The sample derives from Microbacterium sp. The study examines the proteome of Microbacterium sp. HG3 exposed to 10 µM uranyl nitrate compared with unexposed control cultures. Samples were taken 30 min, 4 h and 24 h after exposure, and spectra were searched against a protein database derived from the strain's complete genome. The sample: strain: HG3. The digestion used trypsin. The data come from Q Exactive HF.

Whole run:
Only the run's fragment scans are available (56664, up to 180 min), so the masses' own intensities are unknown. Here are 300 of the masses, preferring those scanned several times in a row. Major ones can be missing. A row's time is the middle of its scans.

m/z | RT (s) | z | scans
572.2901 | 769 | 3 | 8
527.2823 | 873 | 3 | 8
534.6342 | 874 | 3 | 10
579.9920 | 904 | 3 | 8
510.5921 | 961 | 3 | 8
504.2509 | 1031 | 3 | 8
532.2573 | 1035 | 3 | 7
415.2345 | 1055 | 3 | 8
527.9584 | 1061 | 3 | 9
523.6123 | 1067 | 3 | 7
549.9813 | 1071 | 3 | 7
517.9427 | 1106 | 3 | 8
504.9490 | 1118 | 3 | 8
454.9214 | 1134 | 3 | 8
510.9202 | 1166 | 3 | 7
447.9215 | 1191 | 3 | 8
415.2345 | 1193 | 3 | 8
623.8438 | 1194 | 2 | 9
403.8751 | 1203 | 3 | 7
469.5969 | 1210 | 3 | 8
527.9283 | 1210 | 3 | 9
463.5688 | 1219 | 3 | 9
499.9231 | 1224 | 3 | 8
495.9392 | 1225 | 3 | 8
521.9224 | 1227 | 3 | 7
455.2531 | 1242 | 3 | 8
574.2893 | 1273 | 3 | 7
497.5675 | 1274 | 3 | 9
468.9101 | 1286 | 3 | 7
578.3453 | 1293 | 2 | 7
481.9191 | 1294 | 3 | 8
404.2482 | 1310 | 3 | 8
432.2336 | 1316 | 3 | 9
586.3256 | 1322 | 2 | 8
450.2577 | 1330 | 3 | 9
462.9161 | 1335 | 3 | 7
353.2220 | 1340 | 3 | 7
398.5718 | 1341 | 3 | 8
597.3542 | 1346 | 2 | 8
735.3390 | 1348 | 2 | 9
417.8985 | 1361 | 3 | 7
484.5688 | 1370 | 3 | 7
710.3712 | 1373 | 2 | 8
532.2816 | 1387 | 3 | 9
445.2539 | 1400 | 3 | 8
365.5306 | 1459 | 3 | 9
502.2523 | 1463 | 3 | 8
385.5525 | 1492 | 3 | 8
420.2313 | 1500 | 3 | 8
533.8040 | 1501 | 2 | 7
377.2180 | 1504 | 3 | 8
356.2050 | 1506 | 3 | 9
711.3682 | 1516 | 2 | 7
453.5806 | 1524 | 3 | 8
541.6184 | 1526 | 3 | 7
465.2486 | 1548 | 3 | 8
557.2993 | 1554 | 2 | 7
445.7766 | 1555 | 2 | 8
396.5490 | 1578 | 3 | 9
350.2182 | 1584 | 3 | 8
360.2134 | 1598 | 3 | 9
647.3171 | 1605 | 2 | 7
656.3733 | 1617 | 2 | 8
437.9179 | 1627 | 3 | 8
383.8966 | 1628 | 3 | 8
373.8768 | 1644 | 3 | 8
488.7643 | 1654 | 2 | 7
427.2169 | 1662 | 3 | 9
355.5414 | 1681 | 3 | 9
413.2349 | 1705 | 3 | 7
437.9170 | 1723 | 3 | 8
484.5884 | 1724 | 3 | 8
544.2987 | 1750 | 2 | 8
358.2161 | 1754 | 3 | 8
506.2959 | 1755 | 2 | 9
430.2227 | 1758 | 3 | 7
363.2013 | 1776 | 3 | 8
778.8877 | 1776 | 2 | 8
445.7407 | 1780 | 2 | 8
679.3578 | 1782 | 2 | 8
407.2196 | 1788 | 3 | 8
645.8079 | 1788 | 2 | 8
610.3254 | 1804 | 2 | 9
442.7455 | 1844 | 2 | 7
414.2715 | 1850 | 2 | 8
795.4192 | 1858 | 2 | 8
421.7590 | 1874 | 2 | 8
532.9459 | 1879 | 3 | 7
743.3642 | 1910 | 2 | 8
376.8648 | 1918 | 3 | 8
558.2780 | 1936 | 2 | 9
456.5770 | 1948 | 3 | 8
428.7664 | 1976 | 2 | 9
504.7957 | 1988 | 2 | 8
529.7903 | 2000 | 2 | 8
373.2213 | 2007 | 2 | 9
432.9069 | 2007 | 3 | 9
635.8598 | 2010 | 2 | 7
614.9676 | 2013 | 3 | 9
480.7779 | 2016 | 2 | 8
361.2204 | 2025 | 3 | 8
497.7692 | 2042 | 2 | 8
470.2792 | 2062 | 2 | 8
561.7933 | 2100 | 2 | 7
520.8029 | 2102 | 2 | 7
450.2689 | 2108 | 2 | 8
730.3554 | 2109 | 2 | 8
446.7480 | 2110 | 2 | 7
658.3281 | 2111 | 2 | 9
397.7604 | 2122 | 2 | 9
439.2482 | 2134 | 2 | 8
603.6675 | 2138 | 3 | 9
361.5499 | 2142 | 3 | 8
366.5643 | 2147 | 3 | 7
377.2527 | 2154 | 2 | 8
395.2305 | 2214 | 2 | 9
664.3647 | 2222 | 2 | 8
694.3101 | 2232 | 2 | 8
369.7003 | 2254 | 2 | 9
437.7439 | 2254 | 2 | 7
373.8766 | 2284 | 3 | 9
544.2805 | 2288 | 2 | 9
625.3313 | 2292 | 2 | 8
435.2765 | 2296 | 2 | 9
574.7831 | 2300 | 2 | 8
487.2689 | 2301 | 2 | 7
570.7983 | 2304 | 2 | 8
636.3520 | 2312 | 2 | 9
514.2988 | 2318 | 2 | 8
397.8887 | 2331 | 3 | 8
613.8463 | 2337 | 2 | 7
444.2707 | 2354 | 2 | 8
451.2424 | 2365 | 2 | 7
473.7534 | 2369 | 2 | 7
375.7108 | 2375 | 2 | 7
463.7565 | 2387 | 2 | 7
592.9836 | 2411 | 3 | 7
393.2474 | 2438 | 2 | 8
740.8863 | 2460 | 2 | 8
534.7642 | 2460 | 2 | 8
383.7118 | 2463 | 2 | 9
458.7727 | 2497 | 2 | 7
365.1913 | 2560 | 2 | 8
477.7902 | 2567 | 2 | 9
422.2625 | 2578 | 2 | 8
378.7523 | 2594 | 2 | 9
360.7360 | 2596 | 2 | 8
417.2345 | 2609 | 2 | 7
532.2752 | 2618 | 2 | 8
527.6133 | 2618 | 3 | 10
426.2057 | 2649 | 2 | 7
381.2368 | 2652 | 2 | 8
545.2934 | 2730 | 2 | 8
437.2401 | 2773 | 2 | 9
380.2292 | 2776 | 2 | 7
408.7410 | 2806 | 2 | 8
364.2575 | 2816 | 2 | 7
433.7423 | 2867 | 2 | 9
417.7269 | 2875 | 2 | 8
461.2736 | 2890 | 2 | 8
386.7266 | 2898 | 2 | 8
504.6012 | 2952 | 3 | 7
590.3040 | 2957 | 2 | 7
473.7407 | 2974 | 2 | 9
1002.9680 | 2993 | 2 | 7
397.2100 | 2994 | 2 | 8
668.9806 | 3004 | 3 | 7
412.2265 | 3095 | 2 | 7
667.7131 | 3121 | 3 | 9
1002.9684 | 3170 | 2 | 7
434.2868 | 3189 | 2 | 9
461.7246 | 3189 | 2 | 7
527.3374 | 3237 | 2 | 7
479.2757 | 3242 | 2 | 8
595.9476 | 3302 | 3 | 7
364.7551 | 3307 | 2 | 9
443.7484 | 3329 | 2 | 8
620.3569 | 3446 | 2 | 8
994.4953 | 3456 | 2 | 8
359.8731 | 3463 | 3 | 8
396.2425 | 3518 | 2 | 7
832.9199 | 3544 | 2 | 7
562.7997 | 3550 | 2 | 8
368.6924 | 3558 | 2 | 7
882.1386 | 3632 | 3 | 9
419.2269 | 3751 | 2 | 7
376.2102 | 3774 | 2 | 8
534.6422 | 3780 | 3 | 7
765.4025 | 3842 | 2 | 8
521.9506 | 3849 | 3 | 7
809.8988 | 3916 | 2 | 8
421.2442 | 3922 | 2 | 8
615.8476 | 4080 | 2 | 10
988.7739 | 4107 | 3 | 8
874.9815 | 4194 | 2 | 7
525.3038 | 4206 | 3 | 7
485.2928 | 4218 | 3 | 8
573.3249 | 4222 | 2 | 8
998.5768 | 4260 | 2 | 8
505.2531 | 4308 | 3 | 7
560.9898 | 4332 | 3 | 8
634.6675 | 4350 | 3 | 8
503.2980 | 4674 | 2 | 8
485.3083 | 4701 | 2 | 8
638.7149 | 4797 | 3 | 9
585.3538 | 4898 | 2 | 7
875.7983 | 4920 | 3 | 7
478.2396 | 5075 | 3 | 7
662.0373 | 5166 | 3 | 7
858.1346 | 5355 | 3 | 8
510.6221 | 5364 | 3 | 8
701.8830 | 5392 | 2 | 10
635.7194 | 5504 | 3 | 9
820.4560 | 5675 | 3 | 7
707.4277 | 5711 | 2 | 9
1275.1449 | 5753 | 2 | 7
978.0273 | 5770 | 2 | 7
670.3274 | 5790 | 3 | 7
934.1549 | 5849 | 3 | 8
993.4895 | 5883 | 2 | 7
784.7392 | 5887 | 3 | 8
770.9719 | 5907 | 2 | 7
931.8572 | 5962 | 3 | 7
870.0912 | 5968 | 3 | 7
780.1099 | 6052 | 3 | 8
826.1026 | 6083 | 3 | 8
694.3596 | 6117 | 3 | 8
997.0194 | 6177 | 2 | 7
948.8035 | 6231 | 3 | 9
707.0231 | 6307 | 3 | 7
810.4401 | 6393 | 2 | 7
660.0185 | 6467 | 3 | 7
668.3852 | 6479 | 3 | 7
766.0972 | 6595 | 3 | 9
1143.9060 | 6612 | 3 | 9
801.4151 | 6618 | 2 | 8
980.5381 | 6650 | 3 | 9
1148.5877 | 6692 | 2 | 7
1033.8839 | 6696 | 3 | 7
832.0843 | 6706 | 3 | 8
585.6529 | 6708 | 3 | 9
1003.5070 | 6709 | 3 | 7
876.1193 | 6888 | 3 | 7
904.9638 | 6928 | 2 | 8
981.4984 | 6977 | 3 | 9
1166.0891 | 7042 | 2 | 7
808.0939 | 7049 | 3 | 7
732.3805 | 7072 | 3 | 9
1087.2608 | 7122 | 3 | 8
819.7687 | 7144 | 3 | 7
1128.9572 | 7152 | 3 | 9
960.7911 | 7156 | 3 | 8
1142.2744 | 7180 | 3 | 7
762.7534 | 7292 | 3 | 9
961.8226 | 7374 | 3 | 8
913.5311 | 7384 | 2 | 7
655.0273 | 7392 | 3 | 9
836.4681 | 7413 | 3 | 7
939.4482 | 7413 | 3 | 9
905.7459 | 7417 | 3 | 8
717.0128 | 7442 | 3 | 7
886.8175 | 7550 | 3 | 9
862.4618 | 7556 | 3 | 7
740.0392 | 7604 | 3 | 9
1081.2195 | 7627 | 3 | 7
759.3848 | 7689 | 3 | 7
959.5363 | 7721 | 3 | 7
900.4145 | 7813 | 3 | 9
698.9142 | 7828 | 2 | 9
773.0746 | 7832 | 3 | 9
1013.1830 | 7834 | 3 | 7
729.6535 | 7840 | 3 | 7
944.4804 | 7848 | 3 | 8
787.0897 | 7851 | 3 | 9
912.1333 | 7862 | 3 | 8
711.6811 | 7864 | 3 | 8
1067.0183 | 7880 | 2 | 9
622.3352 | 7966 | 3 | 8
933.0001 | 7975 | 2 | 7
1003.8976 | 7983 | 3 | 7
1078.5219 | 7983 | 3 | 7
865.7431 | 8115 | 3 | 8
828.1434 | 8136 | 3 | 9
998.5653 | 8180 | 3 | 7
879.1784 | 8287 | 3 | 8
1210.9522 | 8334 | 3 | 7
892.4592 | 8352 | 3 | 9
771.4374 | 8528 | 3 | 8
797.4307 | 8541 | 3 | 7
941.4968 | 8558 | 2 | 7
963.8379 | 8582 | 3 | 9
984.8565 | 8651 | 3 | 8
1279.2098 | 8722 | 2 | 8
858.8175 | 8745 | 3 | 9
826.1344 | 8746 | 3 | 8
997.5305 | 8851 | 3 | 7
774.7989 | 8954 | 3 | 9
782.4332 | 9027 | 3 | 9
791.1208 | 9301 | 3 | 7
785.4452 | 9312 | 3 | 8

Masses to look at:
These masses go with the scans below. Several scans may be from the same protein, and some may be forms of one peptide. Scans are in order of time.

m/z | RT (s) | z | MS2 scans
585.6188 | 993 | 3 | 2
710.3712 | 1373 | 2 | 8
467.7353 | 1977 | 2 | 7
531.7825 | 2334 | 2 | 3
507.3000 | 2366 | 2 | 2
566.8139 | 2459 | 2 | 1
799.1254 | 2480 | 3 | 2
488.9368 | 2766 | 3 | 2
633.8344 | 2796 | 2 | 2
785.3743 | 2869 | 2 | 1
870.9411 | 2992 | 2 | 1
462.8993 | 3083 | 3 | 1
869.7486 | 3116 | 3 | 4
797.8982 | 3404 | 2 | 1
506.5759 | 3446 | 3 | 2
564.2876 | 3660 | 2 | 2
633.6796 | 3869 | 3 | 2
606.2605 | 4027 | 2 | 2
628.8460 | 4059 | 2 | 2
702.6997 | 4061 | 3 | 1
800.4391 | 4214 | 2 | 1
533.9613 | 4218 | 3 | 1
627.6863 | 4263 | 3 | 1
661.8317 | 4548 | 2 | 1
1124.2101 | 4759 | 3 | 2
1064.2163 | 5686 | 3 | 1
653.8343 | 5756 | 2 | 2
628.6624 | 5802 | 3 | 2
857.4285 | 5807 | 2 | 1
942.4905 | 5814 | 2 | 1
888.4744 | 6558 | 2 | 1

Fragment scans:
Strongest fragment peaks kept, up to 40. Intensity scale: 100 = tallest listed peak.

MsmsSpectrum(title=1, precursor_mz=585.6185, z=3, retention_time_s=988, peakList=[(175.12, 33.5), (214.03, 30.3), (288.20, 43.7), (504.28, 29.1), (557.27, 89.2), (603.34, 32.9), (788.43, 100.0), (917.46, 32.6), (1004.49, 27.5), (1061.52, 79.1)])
Marked peaks: y1 +R = 175.12 | y2 +L = 288.20 | y4 +SE = 504.28 | y5 +V = 603.34 | y8 +GGA = 788.43 | y9 +E = 917.46 | y10 +S = 1004.49 | y11 +G = 1061.52 | b5 = 557.27
Best candidate: RLDDGHGSEGGAVSELR [high]

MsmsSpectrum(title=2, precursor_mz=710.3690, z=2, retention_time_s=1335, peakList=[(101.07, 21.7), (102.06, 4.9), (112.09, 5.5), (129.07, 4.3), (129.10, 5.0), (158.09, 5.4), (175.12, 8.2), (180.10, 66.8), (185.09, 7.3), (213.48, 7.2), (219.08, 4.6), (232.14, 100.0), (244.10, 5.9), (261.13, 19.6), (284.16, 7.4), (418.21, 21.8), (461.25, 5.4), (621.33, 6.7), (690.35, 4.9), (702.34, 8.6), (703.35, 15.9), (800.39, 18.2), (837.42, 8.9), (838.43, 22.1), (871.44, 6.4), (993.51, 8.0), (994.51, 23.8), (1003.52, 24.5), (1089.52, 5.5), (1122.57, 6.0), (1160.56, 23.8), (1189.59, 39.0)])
Marked peaks: no ion series assigned
Best candidate: unassigned

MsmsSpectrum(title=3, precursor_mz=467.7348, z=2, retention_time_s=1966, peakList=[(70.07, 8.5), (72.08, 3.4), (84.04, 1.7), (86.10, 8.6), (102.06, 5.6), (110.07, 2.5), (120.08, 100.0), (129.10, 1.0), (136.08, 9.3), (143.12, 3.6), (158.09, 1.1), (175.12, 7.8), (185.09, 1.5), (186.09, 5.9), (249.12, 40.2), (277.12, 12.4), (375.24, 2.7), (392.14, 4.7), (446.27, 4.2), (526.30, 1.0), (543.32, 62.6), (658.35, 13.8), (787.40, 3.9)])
Marked peaks: y1 +R = 175.12 | y3 +SI = 375.24 | y4 +A = 446.27 | y5 +P = 543.32 | y6 +D = 658.35 | y7 +E = 787.40 | b2 +FE = 277.12 | b3 +D = 392.14 | y1-NH3 = 158.09 | y5-NH3 = 526.30 | a2 = 249.12 | immonium P = 70.07 | immonium E-H2O = 84.04 | immonium L/I = 86.10 | immonium E = 102.06 | immonium F = 120.08
Best candidate: FEDPASIR [high]

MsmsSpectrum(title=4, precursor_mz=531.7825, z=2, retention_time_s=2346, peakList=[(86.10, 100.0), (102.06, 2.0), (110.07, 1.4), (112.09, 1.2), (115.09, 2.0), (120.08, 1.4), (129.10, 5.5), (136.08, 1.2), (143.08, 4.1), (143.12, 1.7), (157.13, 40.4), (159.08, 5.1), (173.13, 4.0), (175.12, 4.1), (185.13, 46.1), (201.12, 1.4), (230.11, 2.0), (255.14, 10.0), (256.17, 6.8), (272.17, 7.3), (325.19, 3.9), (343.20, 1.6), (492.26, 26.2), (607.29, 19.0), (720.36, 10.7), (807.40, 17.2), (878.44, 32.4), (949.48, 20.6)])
Marked peaks: y1 +R = 175.12 | y2 +P = 272.17 | y4 +GY = 492.26 | y5 +D = 607.29 | y6 +L = 720.36 | y7 +S = 807.40 | y8 +A = 878.44 | y9 +A = 949.48 | b2 +IA = 185.13 | b3 +A = 256.17 | b4 +S = 343.20 | y2-NH3 = 255.14 | b4-H2O = 325.19 | a2 = 157.13 | int(AA-CO) = 115.09 | int(AA) = 143.08 | int(AS) = 159.08 | int(SL-CO) = 173.13 | int(SL) = 201.12 | int(AAS) = 230.11 | immonium L/I = 86.10 | immonium R-NH3 = 112.09 | immonium Y = 136.08
Best candidate: IAASLDGYPR [high]

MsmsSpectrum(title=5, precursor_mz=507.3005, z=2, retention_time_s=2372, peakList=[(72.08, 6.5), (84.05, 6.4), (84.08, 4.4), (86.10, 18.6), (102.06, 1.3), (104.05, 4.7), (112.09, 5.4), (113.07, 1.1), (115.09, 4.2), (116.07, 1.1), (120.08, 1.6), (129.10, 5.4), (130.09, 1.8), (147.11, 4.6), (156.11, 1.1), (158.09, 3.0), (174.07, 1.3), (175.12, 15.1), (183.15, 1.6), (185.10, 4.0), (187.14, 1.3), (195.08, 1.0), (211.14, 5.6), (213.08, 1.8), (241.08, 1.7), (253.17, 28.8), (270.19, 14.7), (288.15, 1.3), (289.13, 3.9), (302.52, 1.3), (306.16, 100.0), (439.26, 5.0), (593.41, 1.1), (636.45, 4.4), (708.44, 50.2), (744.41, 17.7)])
Marked peaks: y1 +R = 175.12 | y2 +M = 306.16 | y6 = 744.41 | b2 +LR = 270.19 | b5 +PLI = 593.41 | b6 +D = 708.44 | y1-NH3 = 158.09 | y2-H2O = 288.15 | y2-NH3 = 289.13 | b2-NH3 = 253.17 | int(PL-CO) = 183.15 | int(PL) = 211.14 | int(PLID) = 439.26 | immonium L/I = 86.10 | immonium M = 104.05 | immonium R-NH3 = 112.09
Best candidate: LRPLIDMR [high]

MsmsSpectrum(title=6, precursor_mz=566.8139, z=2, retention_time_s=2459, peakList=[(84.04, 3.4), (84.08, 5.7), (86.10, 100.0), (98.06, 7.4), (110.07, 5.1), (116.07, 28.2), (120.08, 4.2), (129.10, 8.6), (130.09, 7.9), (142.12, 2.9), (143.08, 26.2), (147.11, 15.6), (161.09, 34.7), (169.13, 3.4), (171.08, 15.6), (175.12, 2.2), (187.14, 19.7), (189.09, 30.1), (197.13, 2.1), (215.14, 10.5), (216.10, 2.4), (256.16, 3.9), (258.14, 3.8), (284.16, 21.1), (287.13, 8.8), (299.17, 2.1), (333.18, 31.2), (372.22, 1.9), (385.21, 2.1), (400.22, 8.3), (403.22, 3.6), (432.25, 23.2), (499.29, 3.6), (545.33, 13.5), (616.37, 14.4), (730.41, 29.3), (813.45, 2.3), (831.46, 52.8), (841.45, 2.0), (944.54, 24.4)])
Marked peaks: y1 +K = 147.11 | y3 +GE = 333.18 | y4 +V = 432.25 | y5 +L = 545.33 | y6 +A = 616.37 | y7 +N = 730.41 | y8 +T = 831.46 | y9 +L = 944.54 | b2 +ST = 189.09 | b4 +LT = 403.22 | y1-H2O = 129.10 | y1-NH3 = 130.09 | y2-H2O = 258.14 | y8-H2O = 813.45 | b2-H2O = 171.08 | b3-H2O = 284.16 | b4-H2O = 385.21 | a2 = 161.09 | int(TL-CO) = 187.14 | int(TL-H2O) = 197.13 | int(TL) = 215.14 | int(TN) = 216.10 | int(TNA) = 287.13 | int(NAL) = 299.17 | int(LTNA) = 400.22 | immonium E-H2O = 84.04 | immonium K-NH3 = 84.08 | immonium L/I = 86.10
Best candidate: STLTNALVGEK [high]

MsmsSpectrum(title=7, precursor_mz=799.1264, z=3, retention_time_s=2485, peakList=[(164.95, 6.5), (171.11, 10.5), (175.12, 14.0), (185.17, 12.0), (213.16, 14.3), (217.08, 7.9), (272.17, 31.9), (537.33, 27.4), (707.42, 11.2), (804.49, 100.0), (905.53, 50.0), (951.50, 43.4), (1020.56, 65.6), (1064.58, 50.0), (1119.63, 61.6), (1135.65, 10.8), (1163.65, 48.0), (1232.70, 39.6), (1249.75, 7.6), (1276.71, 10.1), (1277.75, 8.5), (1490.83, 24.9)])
Marked peaks: y1 +R = 175.12 | y2 +P = 272.17 | y4 +HK = 537.33 | y6 +GI = 707.42 | y7 +P = 804.49 | y8 +T = 905.53 | y9 +D = 1020.56 | y10 +V = 1119.63 | y11 +I = 1232.70 | b2 +GI = 171.11 | b9 = 951.50 | b10 +L = 1064.58 | b11 +V = 1163.65 | b14 +IVD = 1490.83 | a11 = 1135.65 | int(IV-CO) = 185.17 | int(IV) = 213.16 | int(DT) = 217.08
Best candidate: GIVNRPEGQLVIVDTPGIHKPR [high]

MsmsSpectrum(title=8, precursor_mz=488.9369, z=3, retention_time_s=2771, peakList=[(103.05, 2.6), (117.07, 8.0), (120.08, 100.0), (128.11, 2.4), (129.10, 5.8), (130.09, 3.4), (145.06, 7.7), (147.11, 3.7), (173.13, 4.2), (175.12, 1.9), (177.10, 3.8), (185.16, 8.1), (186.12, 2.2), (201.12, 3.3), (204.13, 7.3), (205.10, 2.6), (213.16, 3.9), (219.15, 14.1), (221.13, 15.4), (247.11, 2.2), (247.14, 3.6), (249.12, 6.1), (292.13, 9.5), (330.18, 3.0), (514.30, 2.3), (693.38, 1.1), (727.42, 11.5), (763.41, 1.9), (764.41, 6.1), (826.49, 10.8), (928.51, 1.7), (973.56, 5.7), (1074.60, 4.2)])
Marked peaks: y1 +K = 147.11 | y2 +G = 204.13 | y5 +PNV = 514.30 | y7 +GR = 727.42 | y8 +V = 826.49 | y9 +F = 973.56 | y10 +T = 1074.60 | b2 +SG = 145.06 | b3 +F = 292.13 | y1-H2O = 129.10 | y1-NH3 = 130.09 | y2-H2O = 186.12 | a2 = 117.07 | int(VT-CO) = 173.13 | int(GF-CO) = 177.10 | int(VT) = 201.12 | int(GF) = 205.10 | int(FV-CO) = 219.15 | int(TF-CO) = 221.13 | int(FV) = 247.14 | int(TF) = 249.12 | immonium F = 120.08
Best candidate: SGFVTFVGRPNVGK [high]

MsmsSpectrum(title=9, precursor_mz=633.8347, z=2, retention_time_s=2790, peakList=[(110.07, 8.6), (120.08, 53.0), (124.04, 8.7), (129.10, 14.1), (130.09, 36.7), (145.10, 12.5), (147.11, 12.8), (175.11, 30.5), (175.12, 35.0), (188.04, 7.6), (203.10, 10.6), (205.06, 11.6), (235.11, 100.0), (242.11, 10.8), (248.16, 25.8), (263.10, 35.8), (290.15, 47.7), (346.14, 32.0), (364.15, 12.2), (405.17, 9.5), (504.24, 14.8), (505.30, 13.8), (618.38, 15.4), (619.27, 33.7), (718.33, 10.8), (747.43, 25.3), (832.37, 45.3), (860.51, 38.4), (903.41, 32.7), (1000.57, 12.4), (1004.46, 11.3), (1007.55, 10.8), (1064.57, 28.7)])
Marked peaks: y1 +K = 147.11 | y2 +T = 248.16 | y5 +SGI = 505.30 | y6 +L = 618.38 | y7 +E = 747.43 | y8 +L = 860.51 | y9 +M[Oxidation] = 1007.55 | y10 +G = 1064.57 | b2 +TT = 203.10 | y1-H2O = 129.10 | y1-NH3 = 130.09 | y10-CH4SO = 1000.57 | b3-H2O = 242.11 | a2 = 175.11
Best candidate: TTGM[Oxidation]LELSGITK [high]
Likely also present: DFTANVDVDDR (2+), giving y1 = 175.12 | b2 = 263.10 | y2 = 290.15 | b3 = 364.15 | y3 = 405.17 | y4 = 504.24 | y5 = 619.27 | y6 = 718.33 | y8 = 903.41 | y9 = 1004.46

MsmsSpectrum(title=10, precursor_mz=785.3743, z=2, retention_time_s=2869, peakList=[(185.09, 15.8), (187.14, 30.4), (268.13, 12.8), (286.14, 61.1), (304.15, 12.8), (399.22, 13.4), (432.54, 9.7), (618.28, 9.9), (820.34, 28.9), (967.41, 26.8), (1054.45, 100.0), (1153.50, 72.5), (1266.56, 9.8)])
Marked peaks: y5 = 618.28 | y7 +SD = 820.34 | y8 +F = 967.41 | y9 +S = 1054.45 | y10 +V = 1153.50 | b3 +TTT = 304.15 | b2-H2O = 185.09 | b3-H2O = 286.14 | b4-H2O = 399.22
Best candidate: TTTIVSFSDDEQAR [fairly high]

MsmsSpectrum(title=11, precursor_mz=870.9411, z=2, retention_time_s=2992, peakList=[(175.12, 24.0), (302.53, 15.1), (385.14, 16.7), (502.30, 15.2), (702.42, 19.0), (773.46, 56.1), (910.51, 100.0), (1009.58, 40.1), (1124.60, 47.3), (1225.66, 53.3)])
Marked peaks: y1 +R = 175.12 | y4 +VVE = 502.30 | y6 +SI = 702.42 | y7 +A = 773.46 | y8 +H = 910.51 | y9 +V = 1009.58 | y10 +D = 1124.60 | y11 +T = 1225.66 | b4-H2O = 385.14
Best candidate: EGTDLTDVHASIVVER [high]

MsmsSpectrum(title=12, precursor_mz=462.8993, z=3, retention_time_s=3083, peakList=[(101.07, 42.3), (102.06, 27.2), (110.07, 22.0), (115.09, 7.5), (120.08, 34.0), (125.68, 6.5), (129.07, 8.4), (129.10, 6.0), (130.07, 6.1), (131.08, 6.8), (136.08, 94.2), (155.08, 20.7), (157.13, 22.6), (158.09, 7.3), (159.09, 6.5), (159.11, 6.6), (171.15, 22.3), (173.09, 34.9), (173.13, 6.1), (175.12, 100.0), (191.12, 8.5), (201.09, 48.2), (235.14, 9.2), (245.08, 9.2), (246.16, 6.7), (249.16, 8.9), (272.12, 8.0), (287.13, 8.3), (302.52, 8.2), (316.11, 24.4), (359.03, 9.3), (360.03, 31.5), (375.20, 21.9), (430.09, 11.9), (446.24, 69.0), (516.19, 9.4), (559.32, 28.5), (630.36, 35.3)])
Marked peaks: y1 +R = 175.12 | y3 +AE = 375.20 | y4 +A = 446.24 | y5 +L = 559.32 | y6 +A = 630.36 | b2 +AE = 201.09 | b3 +A = 272.12 | b5 +ED = 516.19 | y1-NH3 = 158.09 | y2-NH3 = 287.13 | a2 = 173.09 | int(ED) = 245.08 | int(AED) = 316.11 | immonium Q = 101.07 | immonium E = 102.06
Best candidate: AEAEDLQALAAER [high]

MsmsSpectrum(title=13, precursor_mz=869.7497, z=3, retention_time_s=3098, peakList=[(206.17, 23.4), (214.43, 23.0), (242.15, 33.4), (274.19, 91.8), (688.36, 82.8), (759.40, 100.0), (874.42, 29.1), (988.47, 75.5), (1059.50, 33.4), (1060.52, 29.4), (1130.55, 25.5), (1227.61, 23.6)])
Marked peaks: y2 +VR = 274.19 | y6 = 688.36 | y7 +A = 759.40 | y8 +D = 874.42 | y9 +N = 988.47 | y10 +A = 1059.50 | y11 +A = 1130.55 | b3 +GLA = 242.15 | b12 = 1227.61
Best candidate: GLATDGGEQRLEYSAANDAGEVEVR [fairly high]

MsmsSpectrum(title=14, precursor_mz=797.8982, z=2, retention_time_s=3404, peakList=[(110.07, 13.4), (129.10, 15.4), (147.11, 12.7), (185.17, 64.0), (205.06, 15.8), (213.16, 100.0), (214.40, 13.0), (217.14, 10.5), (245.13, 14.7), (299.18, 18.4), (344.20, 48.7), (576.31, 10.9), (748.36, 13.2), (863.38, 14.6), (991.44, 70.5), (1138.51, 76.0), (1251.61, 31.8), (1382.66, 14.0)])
Marked peaks: y1 +K = 147.11 | y5 = 576.31 | y7 +GD = 748.36 | y8 +D = 863.38 | y10 +GA = 991.44 | y11 +F = 1138.51 | y12 +L = 1251.61 | y13 +M = 1382.66 | b2 +VL = 213.16 | b3 +M = 344.20 | y1-H2O = 129.10 | a2 = 185.17 | int(LM-CO) = 217.14 | int(LM) = 245.13
Best candidate: VLMLFGADGDRDASK [high]

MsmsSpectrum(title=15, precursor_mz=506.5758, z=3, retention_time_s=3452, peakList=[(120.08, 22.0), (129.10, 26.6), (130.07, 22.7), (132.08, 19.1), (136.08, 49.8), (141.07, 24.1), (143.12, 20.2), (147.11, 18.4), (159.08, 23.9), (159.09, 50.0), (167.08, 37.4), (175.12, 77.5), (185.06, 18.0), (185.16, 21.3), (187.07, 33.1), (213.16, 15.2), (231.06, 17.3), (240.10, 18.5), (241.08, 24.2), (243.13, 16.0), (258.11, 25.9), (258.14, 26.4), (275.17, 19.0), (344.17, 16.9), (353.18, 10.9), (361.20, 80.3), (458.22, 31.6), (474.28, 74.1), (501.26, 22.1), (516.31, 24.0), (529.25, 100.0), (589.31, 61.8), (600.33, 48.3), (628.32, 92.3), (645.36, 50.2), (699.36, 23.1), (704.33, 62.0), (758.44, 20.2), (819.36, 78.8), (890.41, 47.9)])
Marked peaks: y1 +R = 175.12 | y2 +W = 361.20 | y3 +L = 474.28 | y4 +D = 589.31 | y5 +D = 704.33 | y6 +D = 819.36 | y7 +A = 890.41 | b3 +WRD = 458.22 | b4 +A = 529.25 | b5 +V = 628.32 | b6 +A = 699.36 | y2-NH3 = 344.17 | a4 = 501.26 | a5 = 600.33 | int(DA-CO) = 159.08 | int(DA) = 187.07 | int(DD) = 231.06 | immonium W = 159.09
Best candidate: WRDAVADDDLWR [high]

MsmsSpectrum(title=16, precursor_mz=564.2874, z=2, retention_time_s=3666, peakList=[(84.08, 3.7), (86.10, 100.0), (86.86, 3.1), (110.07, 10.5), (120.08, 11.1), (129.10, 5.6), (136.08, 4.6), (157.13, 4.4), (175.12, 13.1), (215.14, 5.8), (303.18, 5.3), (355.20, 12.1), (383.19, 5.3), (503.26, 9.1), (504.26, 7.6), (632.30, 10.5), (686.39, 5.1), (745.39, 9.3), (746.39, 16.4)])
Marked peaks: y1 +R = 175.12 | y3 +GA = 303.18 | y5 +AE = 503.26 | y6 +E = 632.30 | y7 +L = 745.39 | b4 = 383.19 | a4 = 355.20 | immonium L/I = 86.10
Best candidate: [Gln->pyro-Glu]-QSAILEAEGAR [high]

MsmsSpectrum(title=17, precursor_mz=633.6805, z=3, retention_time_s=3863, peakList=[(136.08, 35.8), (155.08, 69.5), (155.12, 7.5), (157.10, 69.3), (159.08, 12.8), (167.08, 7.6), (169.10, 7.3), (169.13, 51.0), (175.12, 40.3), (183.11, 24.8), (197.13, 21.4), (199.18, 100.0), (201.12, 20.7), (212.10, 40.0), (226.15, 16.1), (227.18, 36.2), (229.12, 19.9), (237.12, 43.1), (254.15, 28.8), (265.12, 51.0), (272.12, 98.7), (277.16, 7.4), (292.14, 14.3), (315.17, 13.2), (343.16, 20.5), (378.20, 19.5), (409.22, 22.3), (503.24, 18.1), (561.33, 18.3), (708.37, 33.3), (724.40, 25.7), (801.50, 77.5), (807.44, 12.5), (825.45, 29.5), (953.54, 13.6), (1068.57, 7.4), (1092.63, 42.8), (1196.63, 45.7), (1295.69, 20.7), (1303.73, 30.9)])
Marked peaks: y1 +R = 175.12 | y7 = 801.50 | y10 +PGH = 1092.63 | y12 +PN = 1303.73 | b2 +GV = 157.10 | b3 +D = 272.12 | b4 +A = 343.16 | a4 = 315.17 | int(PGV) = 254.15 | int(PGH) = 292.14 | int(PNPGH) = 503.24
Best candidate: GVDAPGVPNPGHPFVLVAR [fairly high]

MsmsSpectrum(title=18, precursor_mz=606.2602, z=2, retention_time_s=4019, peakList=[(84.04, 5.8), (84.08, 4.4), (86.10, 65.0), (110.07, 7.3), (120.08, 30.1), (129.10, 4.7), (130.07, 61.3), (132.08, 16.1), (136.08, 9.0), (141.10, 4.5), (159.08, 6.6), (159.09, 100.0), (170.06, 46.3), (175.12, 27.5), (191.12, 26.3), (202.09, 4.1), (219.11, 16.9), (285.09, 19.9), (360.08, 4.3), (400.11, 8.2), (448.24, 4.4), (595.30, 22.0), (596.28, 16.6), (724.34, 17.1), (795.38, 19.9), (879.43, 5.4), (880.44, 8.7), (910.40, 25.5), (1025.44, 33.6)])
Marked peaks: y1 +R = 175.12 | y3 +C[Carbamidomethyl]L = 448.24 | y4 +F = 595.30 | y5 +E = 724.34 | y6 +A = 795.38 | y7 +D = 910.40 | y8 +D = 1025.44 | immonium E-H2O = 84.04 | immonium L/I = 86.10 | immonium F = 120.08 | immonium W = 159.09
Best candidate: WDDAEFC[Carbamidomethyl]LR [high]

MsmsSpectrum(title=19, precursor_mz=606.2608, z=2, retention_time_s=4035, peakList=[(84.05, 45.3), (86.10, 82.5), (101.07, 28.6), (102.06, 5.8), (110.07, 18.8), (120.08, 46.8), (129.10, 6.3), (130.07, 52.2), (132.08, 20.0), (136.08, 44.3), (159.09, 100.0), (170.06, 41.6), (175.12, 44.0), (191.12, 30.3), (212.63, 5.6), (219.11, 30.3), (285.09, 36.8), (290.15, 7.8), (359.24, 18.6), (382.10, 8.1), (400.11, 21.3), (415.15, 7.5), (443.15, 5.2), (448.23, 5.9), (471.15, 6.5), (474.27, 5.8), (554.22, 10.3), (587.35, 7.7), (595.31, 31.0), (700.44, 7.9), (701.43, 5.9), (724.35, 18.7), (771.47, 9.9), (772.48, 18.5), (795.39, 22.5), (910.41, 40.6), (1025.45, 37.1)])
Same precursor as scan 18 and at about the same time. Recurring here: scan 18's y1, y3, y4, y5, y6, y7 and y8.
Marked peaks: y1 +R = 175.12 | y3 +C[Carbamidomethyl]L = 448.23 | y4 +F = 595.31 | y5 +E = 724.35 | y6 +A = 795.39 | y7 +D = 910.41 | y8 +D = 1025.45 | immonium E-H2O = 84.05 | immonium L/I = 86.10 | immonium E = 102.06 | immonium F = 120.08 | immonium W = 159.09
Best candidate: WDDAEFC[Carbamidomethyl]LR [high]
Likely also present: EHSAEYQAQALIDLAR (3+), giving y4 = 474.27 | b5 = 554.22 | y5 = 587.35 | y6 = 700.44

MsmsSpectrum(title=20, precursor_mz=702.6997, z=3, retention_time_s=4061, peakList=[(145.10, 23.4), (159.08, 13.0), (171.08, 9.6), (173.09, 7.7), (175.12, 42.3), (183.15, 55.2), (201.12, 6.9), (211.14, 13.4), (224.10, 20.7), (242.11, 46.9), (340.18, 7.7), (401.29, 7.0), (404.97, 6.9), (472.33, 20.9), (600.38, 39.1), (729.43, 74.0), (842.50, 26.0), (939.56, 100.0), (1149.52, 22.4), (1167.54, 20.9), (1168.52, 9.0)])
Marked peaks: y1 +R = 175.12 | y3 +LI = 401.29 | y4 +A = 472.33 | y5 +Q = 600.38 | y6 +E = 729.43 | y7 +I = 842.50 | y8 +P = 939.56 | b2 +AS = 159.08 | b11 = 1167.54 | b3-H2O = 242.11 | b11-H2O = 1149.52 | int(TA-CO) = 145.10 | int(TA) = 173.09 | int(PI-CO) = 183.15 | int(PI) = 211.14 | int(PIE) = 340.18
Best candidate: ASTASEDRTFTPIEQALIR [fairly high]

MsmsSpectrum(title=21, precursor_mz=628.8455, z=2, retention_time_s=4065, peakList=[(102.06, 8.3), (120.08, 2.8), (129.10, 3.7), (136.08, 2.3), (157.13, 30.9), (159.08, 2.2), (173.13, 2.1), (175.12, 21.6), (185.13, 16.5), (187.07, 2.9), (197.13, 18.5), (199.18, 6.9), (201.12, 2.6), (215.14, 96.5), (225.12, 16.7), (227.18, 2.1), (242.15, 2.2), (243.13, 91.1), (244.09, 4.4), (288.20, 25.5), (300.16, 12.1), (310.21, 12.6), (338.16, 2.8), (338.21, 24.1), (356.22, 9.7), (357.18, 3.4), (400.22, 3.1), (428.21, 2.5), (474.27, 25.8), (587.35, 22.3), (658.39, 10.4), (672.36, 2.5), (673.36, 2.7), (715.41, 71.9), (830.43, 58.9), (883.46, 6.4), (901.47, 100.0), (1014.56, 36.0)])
Marked peaks: y1 +R = 175.12 | y2 +I = 288.20 | y4 +GE = 474.27 | y5 +L = 587.35 | y6 +A = 658.39 | y7 +G = 715.41 | y8 +D = 830.43 | y9 +A = 901.47 | y10 +I = 1014.56 | b2 +EL = 243.13 | b3 +I = 356.22 | y3-NH3 = 400.22 | y9-H2O = 883.46 | b2-H2O = 225.12 | b3-H2O = 338.21 | a1 = 102.06 | a2 = 215.14 | int(IA-CO) = 157.13 | int(AD-CO) = 159.08 | int(IA) = 185.13 | int(AD) = 187.07 | int(LI-CO) = 199.18 | int(LI) = 227.18 | int(GAL) = 242.15 | int(ADG) = 244.09 | int(IAD) = 300.16 | int(IADG) = 357.18
Best candidate: ELIADGALGEIR [high]

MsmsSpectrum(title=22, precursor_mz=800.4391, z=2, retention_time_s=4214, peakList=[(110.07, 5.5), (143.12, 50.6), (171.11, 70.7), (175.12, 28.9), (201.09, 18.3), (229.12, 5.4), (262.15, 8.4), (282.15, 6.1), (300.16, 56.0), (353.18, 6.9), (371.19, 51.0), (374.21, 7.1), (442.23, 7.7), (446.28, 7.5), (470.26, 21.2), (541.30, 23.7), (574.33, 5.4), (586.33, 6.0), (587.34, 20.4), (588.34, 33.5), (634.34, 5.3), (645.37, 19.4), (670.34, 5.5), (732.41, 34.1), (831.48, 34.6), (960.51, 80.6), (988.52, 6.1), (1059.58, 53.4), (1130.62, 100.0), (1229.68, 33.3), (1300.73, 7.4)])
Marked peaks: y1 +R = 175.12 | y2 +S = 262.15 | y4 +AL = 446.28 | y5 +Q = 574.33 | y6 +A = 645.37 | y7 +S = 732.41 | y8 +V = 831.48 | y9 +E = 960.51 | y10 +V = 1059.58 | y11 +A = 1130.62 | y12 +V = 1229.68 | y13 +A = 1300.73 | b2 +AV = 171.11 | b3 +E = 300.16 | b4 +A = 371.19 | b5 +V = 470.26 | b6 +A = 541.30 | b3-H2O = 282.15 | b4-H2O = 353.18 | a2 = 143.12 | int(EA) = 201.09 | int(VE) = 229.12
Best candidate: AVEAVAVEVSAQALSR [high]

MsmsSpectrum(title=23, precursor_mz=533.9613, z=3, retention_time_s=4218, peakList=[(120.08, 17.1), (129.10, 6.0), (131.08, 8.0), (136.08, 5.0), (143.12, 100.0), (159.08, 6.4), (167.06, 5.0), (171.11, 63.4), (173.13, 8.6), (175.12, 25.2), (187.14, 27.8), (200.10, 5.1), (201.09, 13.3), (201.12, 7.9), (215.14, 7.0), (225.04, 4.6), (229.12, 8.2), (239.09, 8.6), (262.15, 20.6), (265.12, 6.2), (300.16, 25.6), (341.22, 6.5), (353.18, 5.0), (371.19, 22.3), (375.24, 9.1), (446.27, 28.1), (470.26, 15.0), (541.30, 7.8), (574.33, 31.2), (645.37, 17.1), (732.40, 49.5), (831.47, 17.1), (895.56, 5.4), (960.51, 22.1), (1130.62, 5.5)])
Same neutral mass as scan 22, at another charge and at about the same time. The peaks in common include scan 22's y2, y4, y5, y6, y7, y8, y9 and y11.
Marked peaks: y1 +R = 175.12 | y2 +S = 262.15 | y3 +L = 375.24 | y4 +A = 446.27 | y5 +Q = 574.33 | y6 +A = 645.37 | y7 +S = 732.40 | y8 +V = 831.47 | y9 +E = 960.51 | y11 +AV = 1130.62 | b2 +AV = 171.11 | b3 +E = 300.16 | b4 +A = 371.19 | b5 +V = 470.26 | b6 +A = 541.30 | b4-H2O = 353.18 | a2 = 143.12 | int(SA-CO) = 131.08 | int(SA) = 159.08 | int(LS-CO) = 173.13 | int(AQ) = 200.10 | int(EA) = 201.09 | int(LS) = 201.12 | int(VE) = 229.12
Best candidate: AVEAVAVEVSAQALSR [high]

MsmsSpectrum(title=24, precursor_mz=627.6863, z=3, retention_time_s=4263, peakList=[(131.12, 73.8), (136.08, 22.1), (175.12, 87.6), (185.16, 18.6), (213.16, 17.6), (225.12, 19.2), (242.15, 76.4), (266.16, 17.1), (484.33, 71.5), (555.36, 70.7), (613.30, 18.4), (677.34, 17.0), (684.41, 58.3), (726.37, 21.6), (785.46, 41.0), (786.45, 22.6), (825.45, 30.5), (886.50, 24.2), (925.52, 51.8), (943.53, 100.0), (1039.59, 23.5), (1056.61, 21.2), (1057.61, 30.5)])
Marked peaks: y1 +R = 175.12 | y4 +PIV = 484.33 | y5 +A = 555.36 | y6 +E = 684.41 | y7 +T = 785.46 | y8 +T = 886.50 | y9 +G = 943.53 | y10 +I = 1056.61 | b2 +LQ = 242.15 | b7 = 613.30 | b8 +L = 726.37 | b9 +V = 825.45 | y9-H2O = 925.52 | y10-NH3 = 1039.59 | b2-NH3 = 225.12 | int(LV-CO) = 185.16 | int(LV) = 213.16
Best candidate: LQAGGGELVIGTTEAPIVR [high]

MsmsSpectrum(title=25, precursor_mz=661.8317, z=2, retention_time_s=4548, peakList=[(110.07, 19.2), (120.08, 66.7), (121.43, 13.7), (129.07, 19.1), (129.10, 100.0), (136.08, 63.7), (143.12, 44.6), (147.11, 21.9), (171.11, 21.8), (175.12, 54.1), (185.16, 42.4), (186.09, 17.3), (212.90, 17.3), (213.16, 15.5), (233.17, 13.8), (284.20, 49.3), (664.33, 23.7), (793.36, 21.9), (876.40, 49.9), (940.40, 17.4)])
Marked peaks: y1 +R = 175.12 | y5 = 664.33 | y6 +E = 793.36 | y7 +M[Oxidation] = 940.40 | b2 +GL = 171.11 | b3 +L = 284.20 | y7-CH4SO = 876.40 | a2 = 143.12
Best candidate: GLLVM[Oxidation]EAMWTR [high]

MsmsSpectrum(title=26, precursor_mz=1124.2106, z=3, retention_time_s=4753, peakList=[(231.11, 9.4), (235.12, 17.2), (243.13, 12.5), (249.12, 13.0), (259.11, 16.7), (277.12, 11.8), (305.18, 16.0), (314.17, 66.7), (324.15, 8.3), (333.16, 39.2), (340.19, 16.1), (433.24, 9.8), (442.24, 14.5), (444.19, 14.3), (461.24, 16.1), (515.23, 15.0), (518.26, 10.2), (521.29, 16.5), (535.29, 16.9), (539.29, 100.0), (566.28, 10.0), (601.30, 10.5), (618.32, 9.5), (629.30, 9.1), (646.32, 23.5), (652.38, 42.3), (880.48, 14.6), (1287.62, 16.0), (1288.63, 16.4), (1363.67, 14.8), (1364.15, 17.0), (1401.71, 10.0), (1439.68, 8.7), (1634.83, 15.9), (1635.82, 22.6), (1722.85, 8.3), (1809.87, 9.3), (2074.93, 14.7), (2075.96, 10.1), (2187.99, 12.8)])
Marked peaks: y3 +GTK = 305.18 | y4 +H = 442.24 | y5 +P = 539.29 | y6 +I = 652.38 | y8 +LD = 880.48 | y11 +YED = 1287.62 | y14 +PHL = 1634.83 | b3 +ALE = 314.17 | b4 +F = 461.24 | b5 +G = 518.26 | b6 +Q = 646.32 | y5-H2O = 521.29 | b6-NH3 = 629.30 | a4 = 433.24 | a6 = 618.32 | int(PH) = 235.12 | int(LE) = 243.13 | int(EF-CO) = 249.12 | int(EF-H2O) = 259.11 | int(EF) = 277.12 | int(PEP) = 324.15 | int(FGQ) = 333.16 | int(EPI) = 340.19 | y11 isotope = 1288.63
Best candidate: ALEFGQPEPIETYSSSPHLYEDLDIPHGTK [fairly high]

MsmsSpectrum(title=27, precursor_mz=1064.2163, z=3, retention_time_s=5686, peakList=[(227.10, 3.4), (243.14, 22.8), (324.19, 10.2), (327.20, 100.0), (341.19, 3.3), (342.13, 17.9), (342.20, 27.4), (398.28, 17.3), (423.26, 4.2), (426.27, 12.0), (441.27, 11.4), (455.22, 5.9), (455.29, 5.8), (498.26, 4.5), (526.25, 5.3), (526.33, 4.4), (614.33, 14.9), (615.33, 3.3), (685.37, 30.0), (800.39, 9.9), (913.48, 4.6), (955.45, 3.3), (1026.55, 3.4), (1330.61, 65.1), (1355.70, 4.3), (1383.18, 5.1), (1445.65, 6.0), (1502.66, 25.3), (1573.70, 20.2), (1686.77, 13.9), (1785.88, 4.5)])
Marked peaks: no ion series assigned
Best candidate: unassigned
Several fragments fit a peptide of similar m/z: IVNVPEDLAPDELTAEKAQELIDAPVAGDR (3+), giving b3 = 327.20 | b4 = 426.27 | y7 = 685.37 | y8 = 800.39 | y9 = 913.48

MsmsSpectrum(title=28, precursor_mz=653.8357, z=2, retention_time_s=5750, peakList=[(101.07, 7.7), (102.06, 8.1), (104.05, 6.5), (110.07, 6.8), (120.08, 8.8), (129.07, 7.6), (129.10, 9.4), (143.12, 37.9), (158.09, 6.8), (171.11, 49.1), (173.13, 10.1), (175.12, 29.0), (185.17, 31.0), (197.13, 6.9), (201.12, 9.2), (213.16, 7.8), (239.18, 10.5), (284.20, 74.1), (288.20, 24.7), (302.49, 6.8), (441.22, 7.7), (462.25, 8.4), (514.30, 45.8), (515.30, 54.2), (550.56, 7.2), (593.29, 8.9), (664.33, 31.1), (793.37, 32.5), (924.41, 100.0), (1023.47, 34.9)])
Compared with scan 25, this peptide measures about 15.99 Da lighter. Shared peaks include that scan's b2, b3, y1, y5 and y6. Shifted by that mass: that scan's y7 to 924.41.
Marked peaks: y1 +R = 175.12 | y3 +WT = 462.25 | y4 +M = 593.29 | y5 +A = 664.33 | y6 +E = 793.37 | y7 +M = 924.41 | y8 +V = 1023.47 | b2 +GL = 171.11 | b3 +L = 284.20 | b5 +VM = 514.30 | y1-NH3 = 158.09 | a2 = 143.12 | int(LV-CO) = 185.17 | int(LV) = 213.16 | immonium E = 102.06 | immonium M = 104.05
Best candidate: GLLVMEAMWTR [high]

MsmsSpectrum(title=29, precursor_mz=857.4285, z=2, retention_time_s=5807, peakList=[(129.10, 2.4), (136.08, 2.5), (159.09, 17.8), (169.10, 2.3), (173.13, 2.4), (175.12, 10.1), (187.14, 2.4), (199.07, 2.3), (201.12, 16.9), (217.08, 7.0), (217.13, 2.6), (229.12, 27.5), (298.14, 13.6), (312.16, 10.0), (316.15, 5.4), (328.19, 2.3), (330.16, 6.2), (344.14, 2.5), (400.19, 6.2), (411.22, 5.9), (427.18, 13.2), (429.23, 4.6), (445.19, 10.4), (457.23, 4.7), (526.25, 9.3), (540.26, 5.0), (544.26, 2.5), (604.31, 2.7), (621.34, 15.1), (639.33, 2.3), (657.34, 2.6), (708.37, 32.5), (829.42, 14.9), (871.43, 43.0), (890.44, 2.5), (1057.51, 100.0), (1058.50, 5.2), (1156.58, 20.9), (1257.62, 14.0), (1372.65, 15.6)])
Marked peaks: y1 +R = 175.12 | y5 = 621.34 | y6 +S = 708.37 | y7 +Y = 871.43 | y8 +W = 1057.51 | y9 +V = 1156.58 | y10 +T = 1257.62 | y11 +D = 1372.65 | b2 +ID = 229.12 | b4 +ID = 457.23 | y5-NH3 = 604.31 | b5-H2O = 540.26 | b6-H2O = 639.33 | a2 = 201.12 | a4 = 429.23 | int(DT-H2O) = 199.07 | int(DT) = 217.08 | int(DTV-H2O) = 298.14 | int(IDT-H2O) = 312.16 | int(DTV) = 316.15 | int(IDT) = 330.16 | int(DID) = 344.14 | int(DIDT) = 445.19 | immonium Y = 136.08 | immonium W = 159.09
Best candidate: IDIDTVWYSPTTFR [high]

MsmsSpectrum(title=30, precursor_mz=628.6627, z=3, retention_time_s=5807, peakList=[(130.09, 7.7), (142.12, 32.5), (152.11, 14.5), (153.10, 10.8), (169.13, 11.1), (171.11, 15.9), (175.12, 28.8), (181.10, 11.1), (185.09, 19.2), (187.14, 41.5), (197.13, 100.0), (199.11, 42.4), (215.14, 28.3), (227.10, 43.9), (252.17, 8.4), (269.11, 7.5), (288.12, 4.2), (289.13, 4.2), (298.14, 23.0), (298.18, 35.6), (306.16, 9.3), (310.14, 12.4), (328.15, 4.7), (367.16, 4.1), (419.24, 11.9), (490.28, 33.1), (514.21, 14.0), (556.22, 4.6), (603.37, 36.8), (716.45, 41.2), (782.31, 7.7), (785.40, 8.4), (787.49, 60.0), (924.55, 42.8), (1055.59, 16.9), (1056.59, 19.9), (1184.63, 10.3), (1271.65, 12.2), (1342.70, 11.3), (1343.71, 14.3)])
Marked peaks: y1 +R = 175.12 | y2 +M = 306.16 | y3 +L = 419.24 | y4 +A = 490.28 | y5 +L = 603.37 | y6 +L = 716.45 | y7 +A = 787.49 | y8 +H = 924.55 | y9 +M = 1055.59 | y10 +E = 1184.63 | y11 +S = 1271.65 | y12 +A = 1342.70 | b2 +LT = 215.14 | y2-NH3 = 289.13 | b2-H2O = 197.13 | b3-H2O = 298.18 | a2 = 187.14 | int(TP-CO) = 171.11 | int(TP-H2O) = 181.10 | int(TP) = 199.11 | int(PE) = 227.10 | int(MH) = 269.11 | int(EAS) = 288.12 | int(PEA) = 298.14 | int(TPE-H2O) = 310.14 | int(TPE) = 328.15 | int(PEASE) = 514.21 | y9 isotope = 1056.59
Best candidate: LTTPEASEMHALLALMR [high]

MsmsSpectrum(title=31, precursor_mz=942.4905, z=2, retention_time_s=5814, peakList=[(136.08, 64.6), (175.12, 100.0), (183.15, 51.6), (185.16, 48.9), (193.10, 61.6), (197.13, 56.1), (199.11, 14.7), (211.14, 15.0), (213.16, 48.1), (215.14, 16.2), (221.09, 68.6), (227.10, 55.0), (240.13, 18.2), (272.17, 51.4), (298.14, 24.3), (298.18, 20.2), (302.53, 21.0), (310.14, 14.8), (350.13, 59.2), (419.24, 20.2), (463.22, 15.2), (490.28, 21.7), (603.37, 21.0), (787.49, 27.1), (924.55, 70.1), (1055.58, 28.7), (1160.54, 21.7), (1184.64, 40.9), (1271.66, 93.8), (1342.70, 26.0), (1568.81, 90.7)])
The same neutral mass as scan 30, at another charge and at about the same time. Shared peaks include that scan's y4, y5, y7, y8, y9, y10, y11 and y12.
Marked peaks: y1 +R = 175.12 | y3 +LM = 419.24 | y4 +A = 490.28 | y5 +L = 603.37 | y7 +AL = 787.49 | y8 +H = 924.55 | y9 +M = 1055.58 | y10 +E = 1184.64 | y11 +S = 1271.66 | y12 +A = 1342.70 | y14 +PE = 1568.81 | b2 +LT = 215.14 | b2-H2O = 197.13 | b3-H2O = 298.18 | int(TP) = 199.11 | int(PE) = 227.10 | int(PEA) = 298.14
Best candidate: LTTPEASEMHALLALMR [high]

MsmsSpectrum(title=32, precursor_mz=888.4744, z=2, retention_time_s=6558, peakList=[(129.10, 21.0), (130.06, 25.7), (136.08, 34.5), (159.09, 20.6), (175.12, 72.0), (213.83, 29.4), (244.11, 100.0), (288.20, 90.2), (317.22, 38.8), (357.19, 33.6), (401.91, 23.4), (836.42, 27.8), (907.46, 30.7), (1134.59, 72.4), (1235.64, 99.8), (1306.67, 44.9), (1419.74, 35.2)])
Marked peaks: y1 +R = 175.12 | y2 +L = 288.20 | y8 = 836.42 | y9 +A = 907.46 | y12 +GGI = 1134.59 | y13 +T = 1235.64 | y14 +A = 1306.67 | y15 +L = 1419.74 | b2 +WG = 244.11 | b3 +I = 357.19 | immonium W = 159.09
Best candidate: WGILATGGIAGAFASDLR [high]

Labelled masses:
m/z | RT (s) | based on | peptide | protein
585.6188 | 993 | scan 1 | RLDDGHGSEGGAVSELR | Glycosyltransferase family 2 protein (A0AAD3X5U6)
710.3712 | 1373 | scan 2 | unassigned | -
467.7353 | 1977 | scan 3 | FEDPASIR | UDP-N-acetylmuramoyl-L-alanyl-D-glutamate--2, 6-diaminopimelate ligase (A0ACD4B1X1)
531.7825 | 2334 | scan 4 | IAASLDGYPR | era
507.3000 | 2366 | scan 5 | LRPLIDMR | SPFH/Band 7/PHB domain protein (A0ACD4BBE4)
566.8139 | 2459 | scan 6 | STLTNALVGEK | era
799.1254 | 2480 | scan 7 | GIVNRPEGQLVIVDTPGIHKPR | era
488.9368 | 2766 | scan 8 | SGFVTFVGRPNVGK | era
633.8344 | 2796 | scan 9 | TTGM[Oxidation]LELSGITK | -
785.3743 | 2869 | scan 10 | TTTIVSFSDDEQAR | -
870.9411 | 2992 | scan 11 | EGTDLTDVHASIVVER | era
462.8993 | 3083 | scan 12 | AEAEDLQALAAER | Gfo/Idh/MocA family oxidoreductase (A0ACD4B366)
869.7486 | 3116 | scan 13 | GLATDGGEQRLEYSAANDAGEVEVR | -
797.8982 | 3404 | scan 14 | VLMLFGADGDRDASK | UDP-N-acetylmuramoyl-L-alanyl-D-glutamate--2, 6-diaminopimelate ligase (A0ACD4B1X1)
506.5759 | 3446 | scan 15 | WRDAVADDDLWR | -
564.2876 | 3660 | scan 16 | [Gln->pyro-Glu]-QSAILEAEGAR | SPFH/Band 7/PHB domain protein (A0ACD4BBE4)
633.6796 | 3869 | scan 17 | GVDAPGVPNPGHPFVLVAR | -
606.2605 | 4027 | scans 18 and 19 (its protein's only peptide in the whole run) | WDDAEFC[Carbamidomethyl]LR | Glycosyl transferase (A0A147FC65) (rests on one peptide)
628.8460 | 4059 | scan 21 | ELIADGALGEIR | Gfo/Idh/MocA family oxidoreductase (A0ACD4B366)
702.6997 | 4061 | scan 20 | ASTASEDRTFTPIEQALIR | -
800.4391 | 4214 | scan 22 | AVEAVAVEVSAQALSR | UDP-N-acetylmuramoyl-L-alanyl-D-glutamate--2, 6-diaminopimelate ligase (A0ACD4B1X1)
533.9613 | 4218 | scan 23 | AVEAVAVEVSAQALSR | UDP-N-acetylmuramoyl-L-alanyl-D-glutamate--2, 6-diaminopimelate ligase (A0ACD4B1X1)
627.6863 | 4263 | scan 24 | LQAGGGELVIGTTEAPIVR | -
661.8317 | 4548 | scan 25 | GLLVM[Oxidation]EAMWTR | Gfo/Idh/MocA family oxidoreductase (A0ACD4B366)
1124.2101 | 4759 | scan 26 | ALEFGQPEPIETYSSSPHLYEDLDIPHGTK | -
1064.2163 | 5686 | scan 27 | unassigned | -
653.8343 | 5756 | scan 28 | GLLVMEAMWTR | Gfo/Idh/MocA family oxidoreductase (A0ACD4B366)
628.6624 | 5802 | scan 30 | LTTPEASEMHALLALMR | UDP-N-acetylmuramoyl-L-alanyl-D-glutamate--2, 6-diaminopimelate ligase (A0ACD4B1X1)
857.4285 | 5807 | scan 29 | IDIDTVWYSPTTFR | Gfo/Idh/MocA family oxidoreductase (A0ACD4B366)
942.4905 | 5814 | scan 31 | LTTPEASEMHALLALMR | UDP-N-acetylmuramoyl-L-alanyl-D-glutamate--2, 6-diaminopimelate ligase (A0ACD4B1X1)
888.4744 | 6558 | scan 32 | WGILATGGIAGAFASDLR | Gfo/Idh/MocA family oxidoreductase (A0ACD4B366)

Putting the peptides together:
- Scans 3, 14, 22, 23, 30 and 31: 4 peptides of UDP-N-acetylmuramoyl-L-alanyl-D-glutamate--2, 6-diaminopimelate ligase (NMQ05_10660, A0ACD4B1X1, Microbacterium maritypicum). These scans cover residues 176-192, 195-210, 406-420 and 444-451 of its 540 residues.
- Scans 4, 6, 7, 8 and 11: 5 peptides of GTPase Era (era, A0AAD4A0A9, Microbacterium maritypicum). These scans cover residues 13-37, 54-75, 113-122 and 231-246 of its 304 residues.
- Scans 5 and 16: 2 peptides of SPFH/Band 7/PHB domain protein (NMQ05_09130, A0ACD4BBE4, Microbacterium maritypicum). These scans cover residues 66-73 and 205-215 of its 309 residues.
- Scans 12, 21, 25, 28, 29 and 32: 5 peptides of Gfo/Idh/MocA family oxidoreductase (NMQ05_12830, A0ACD4B366, Microbacterium maritypicum). These scans cover residues 6-23, 102-125, 135-146 and 245-258 of its 328 residues.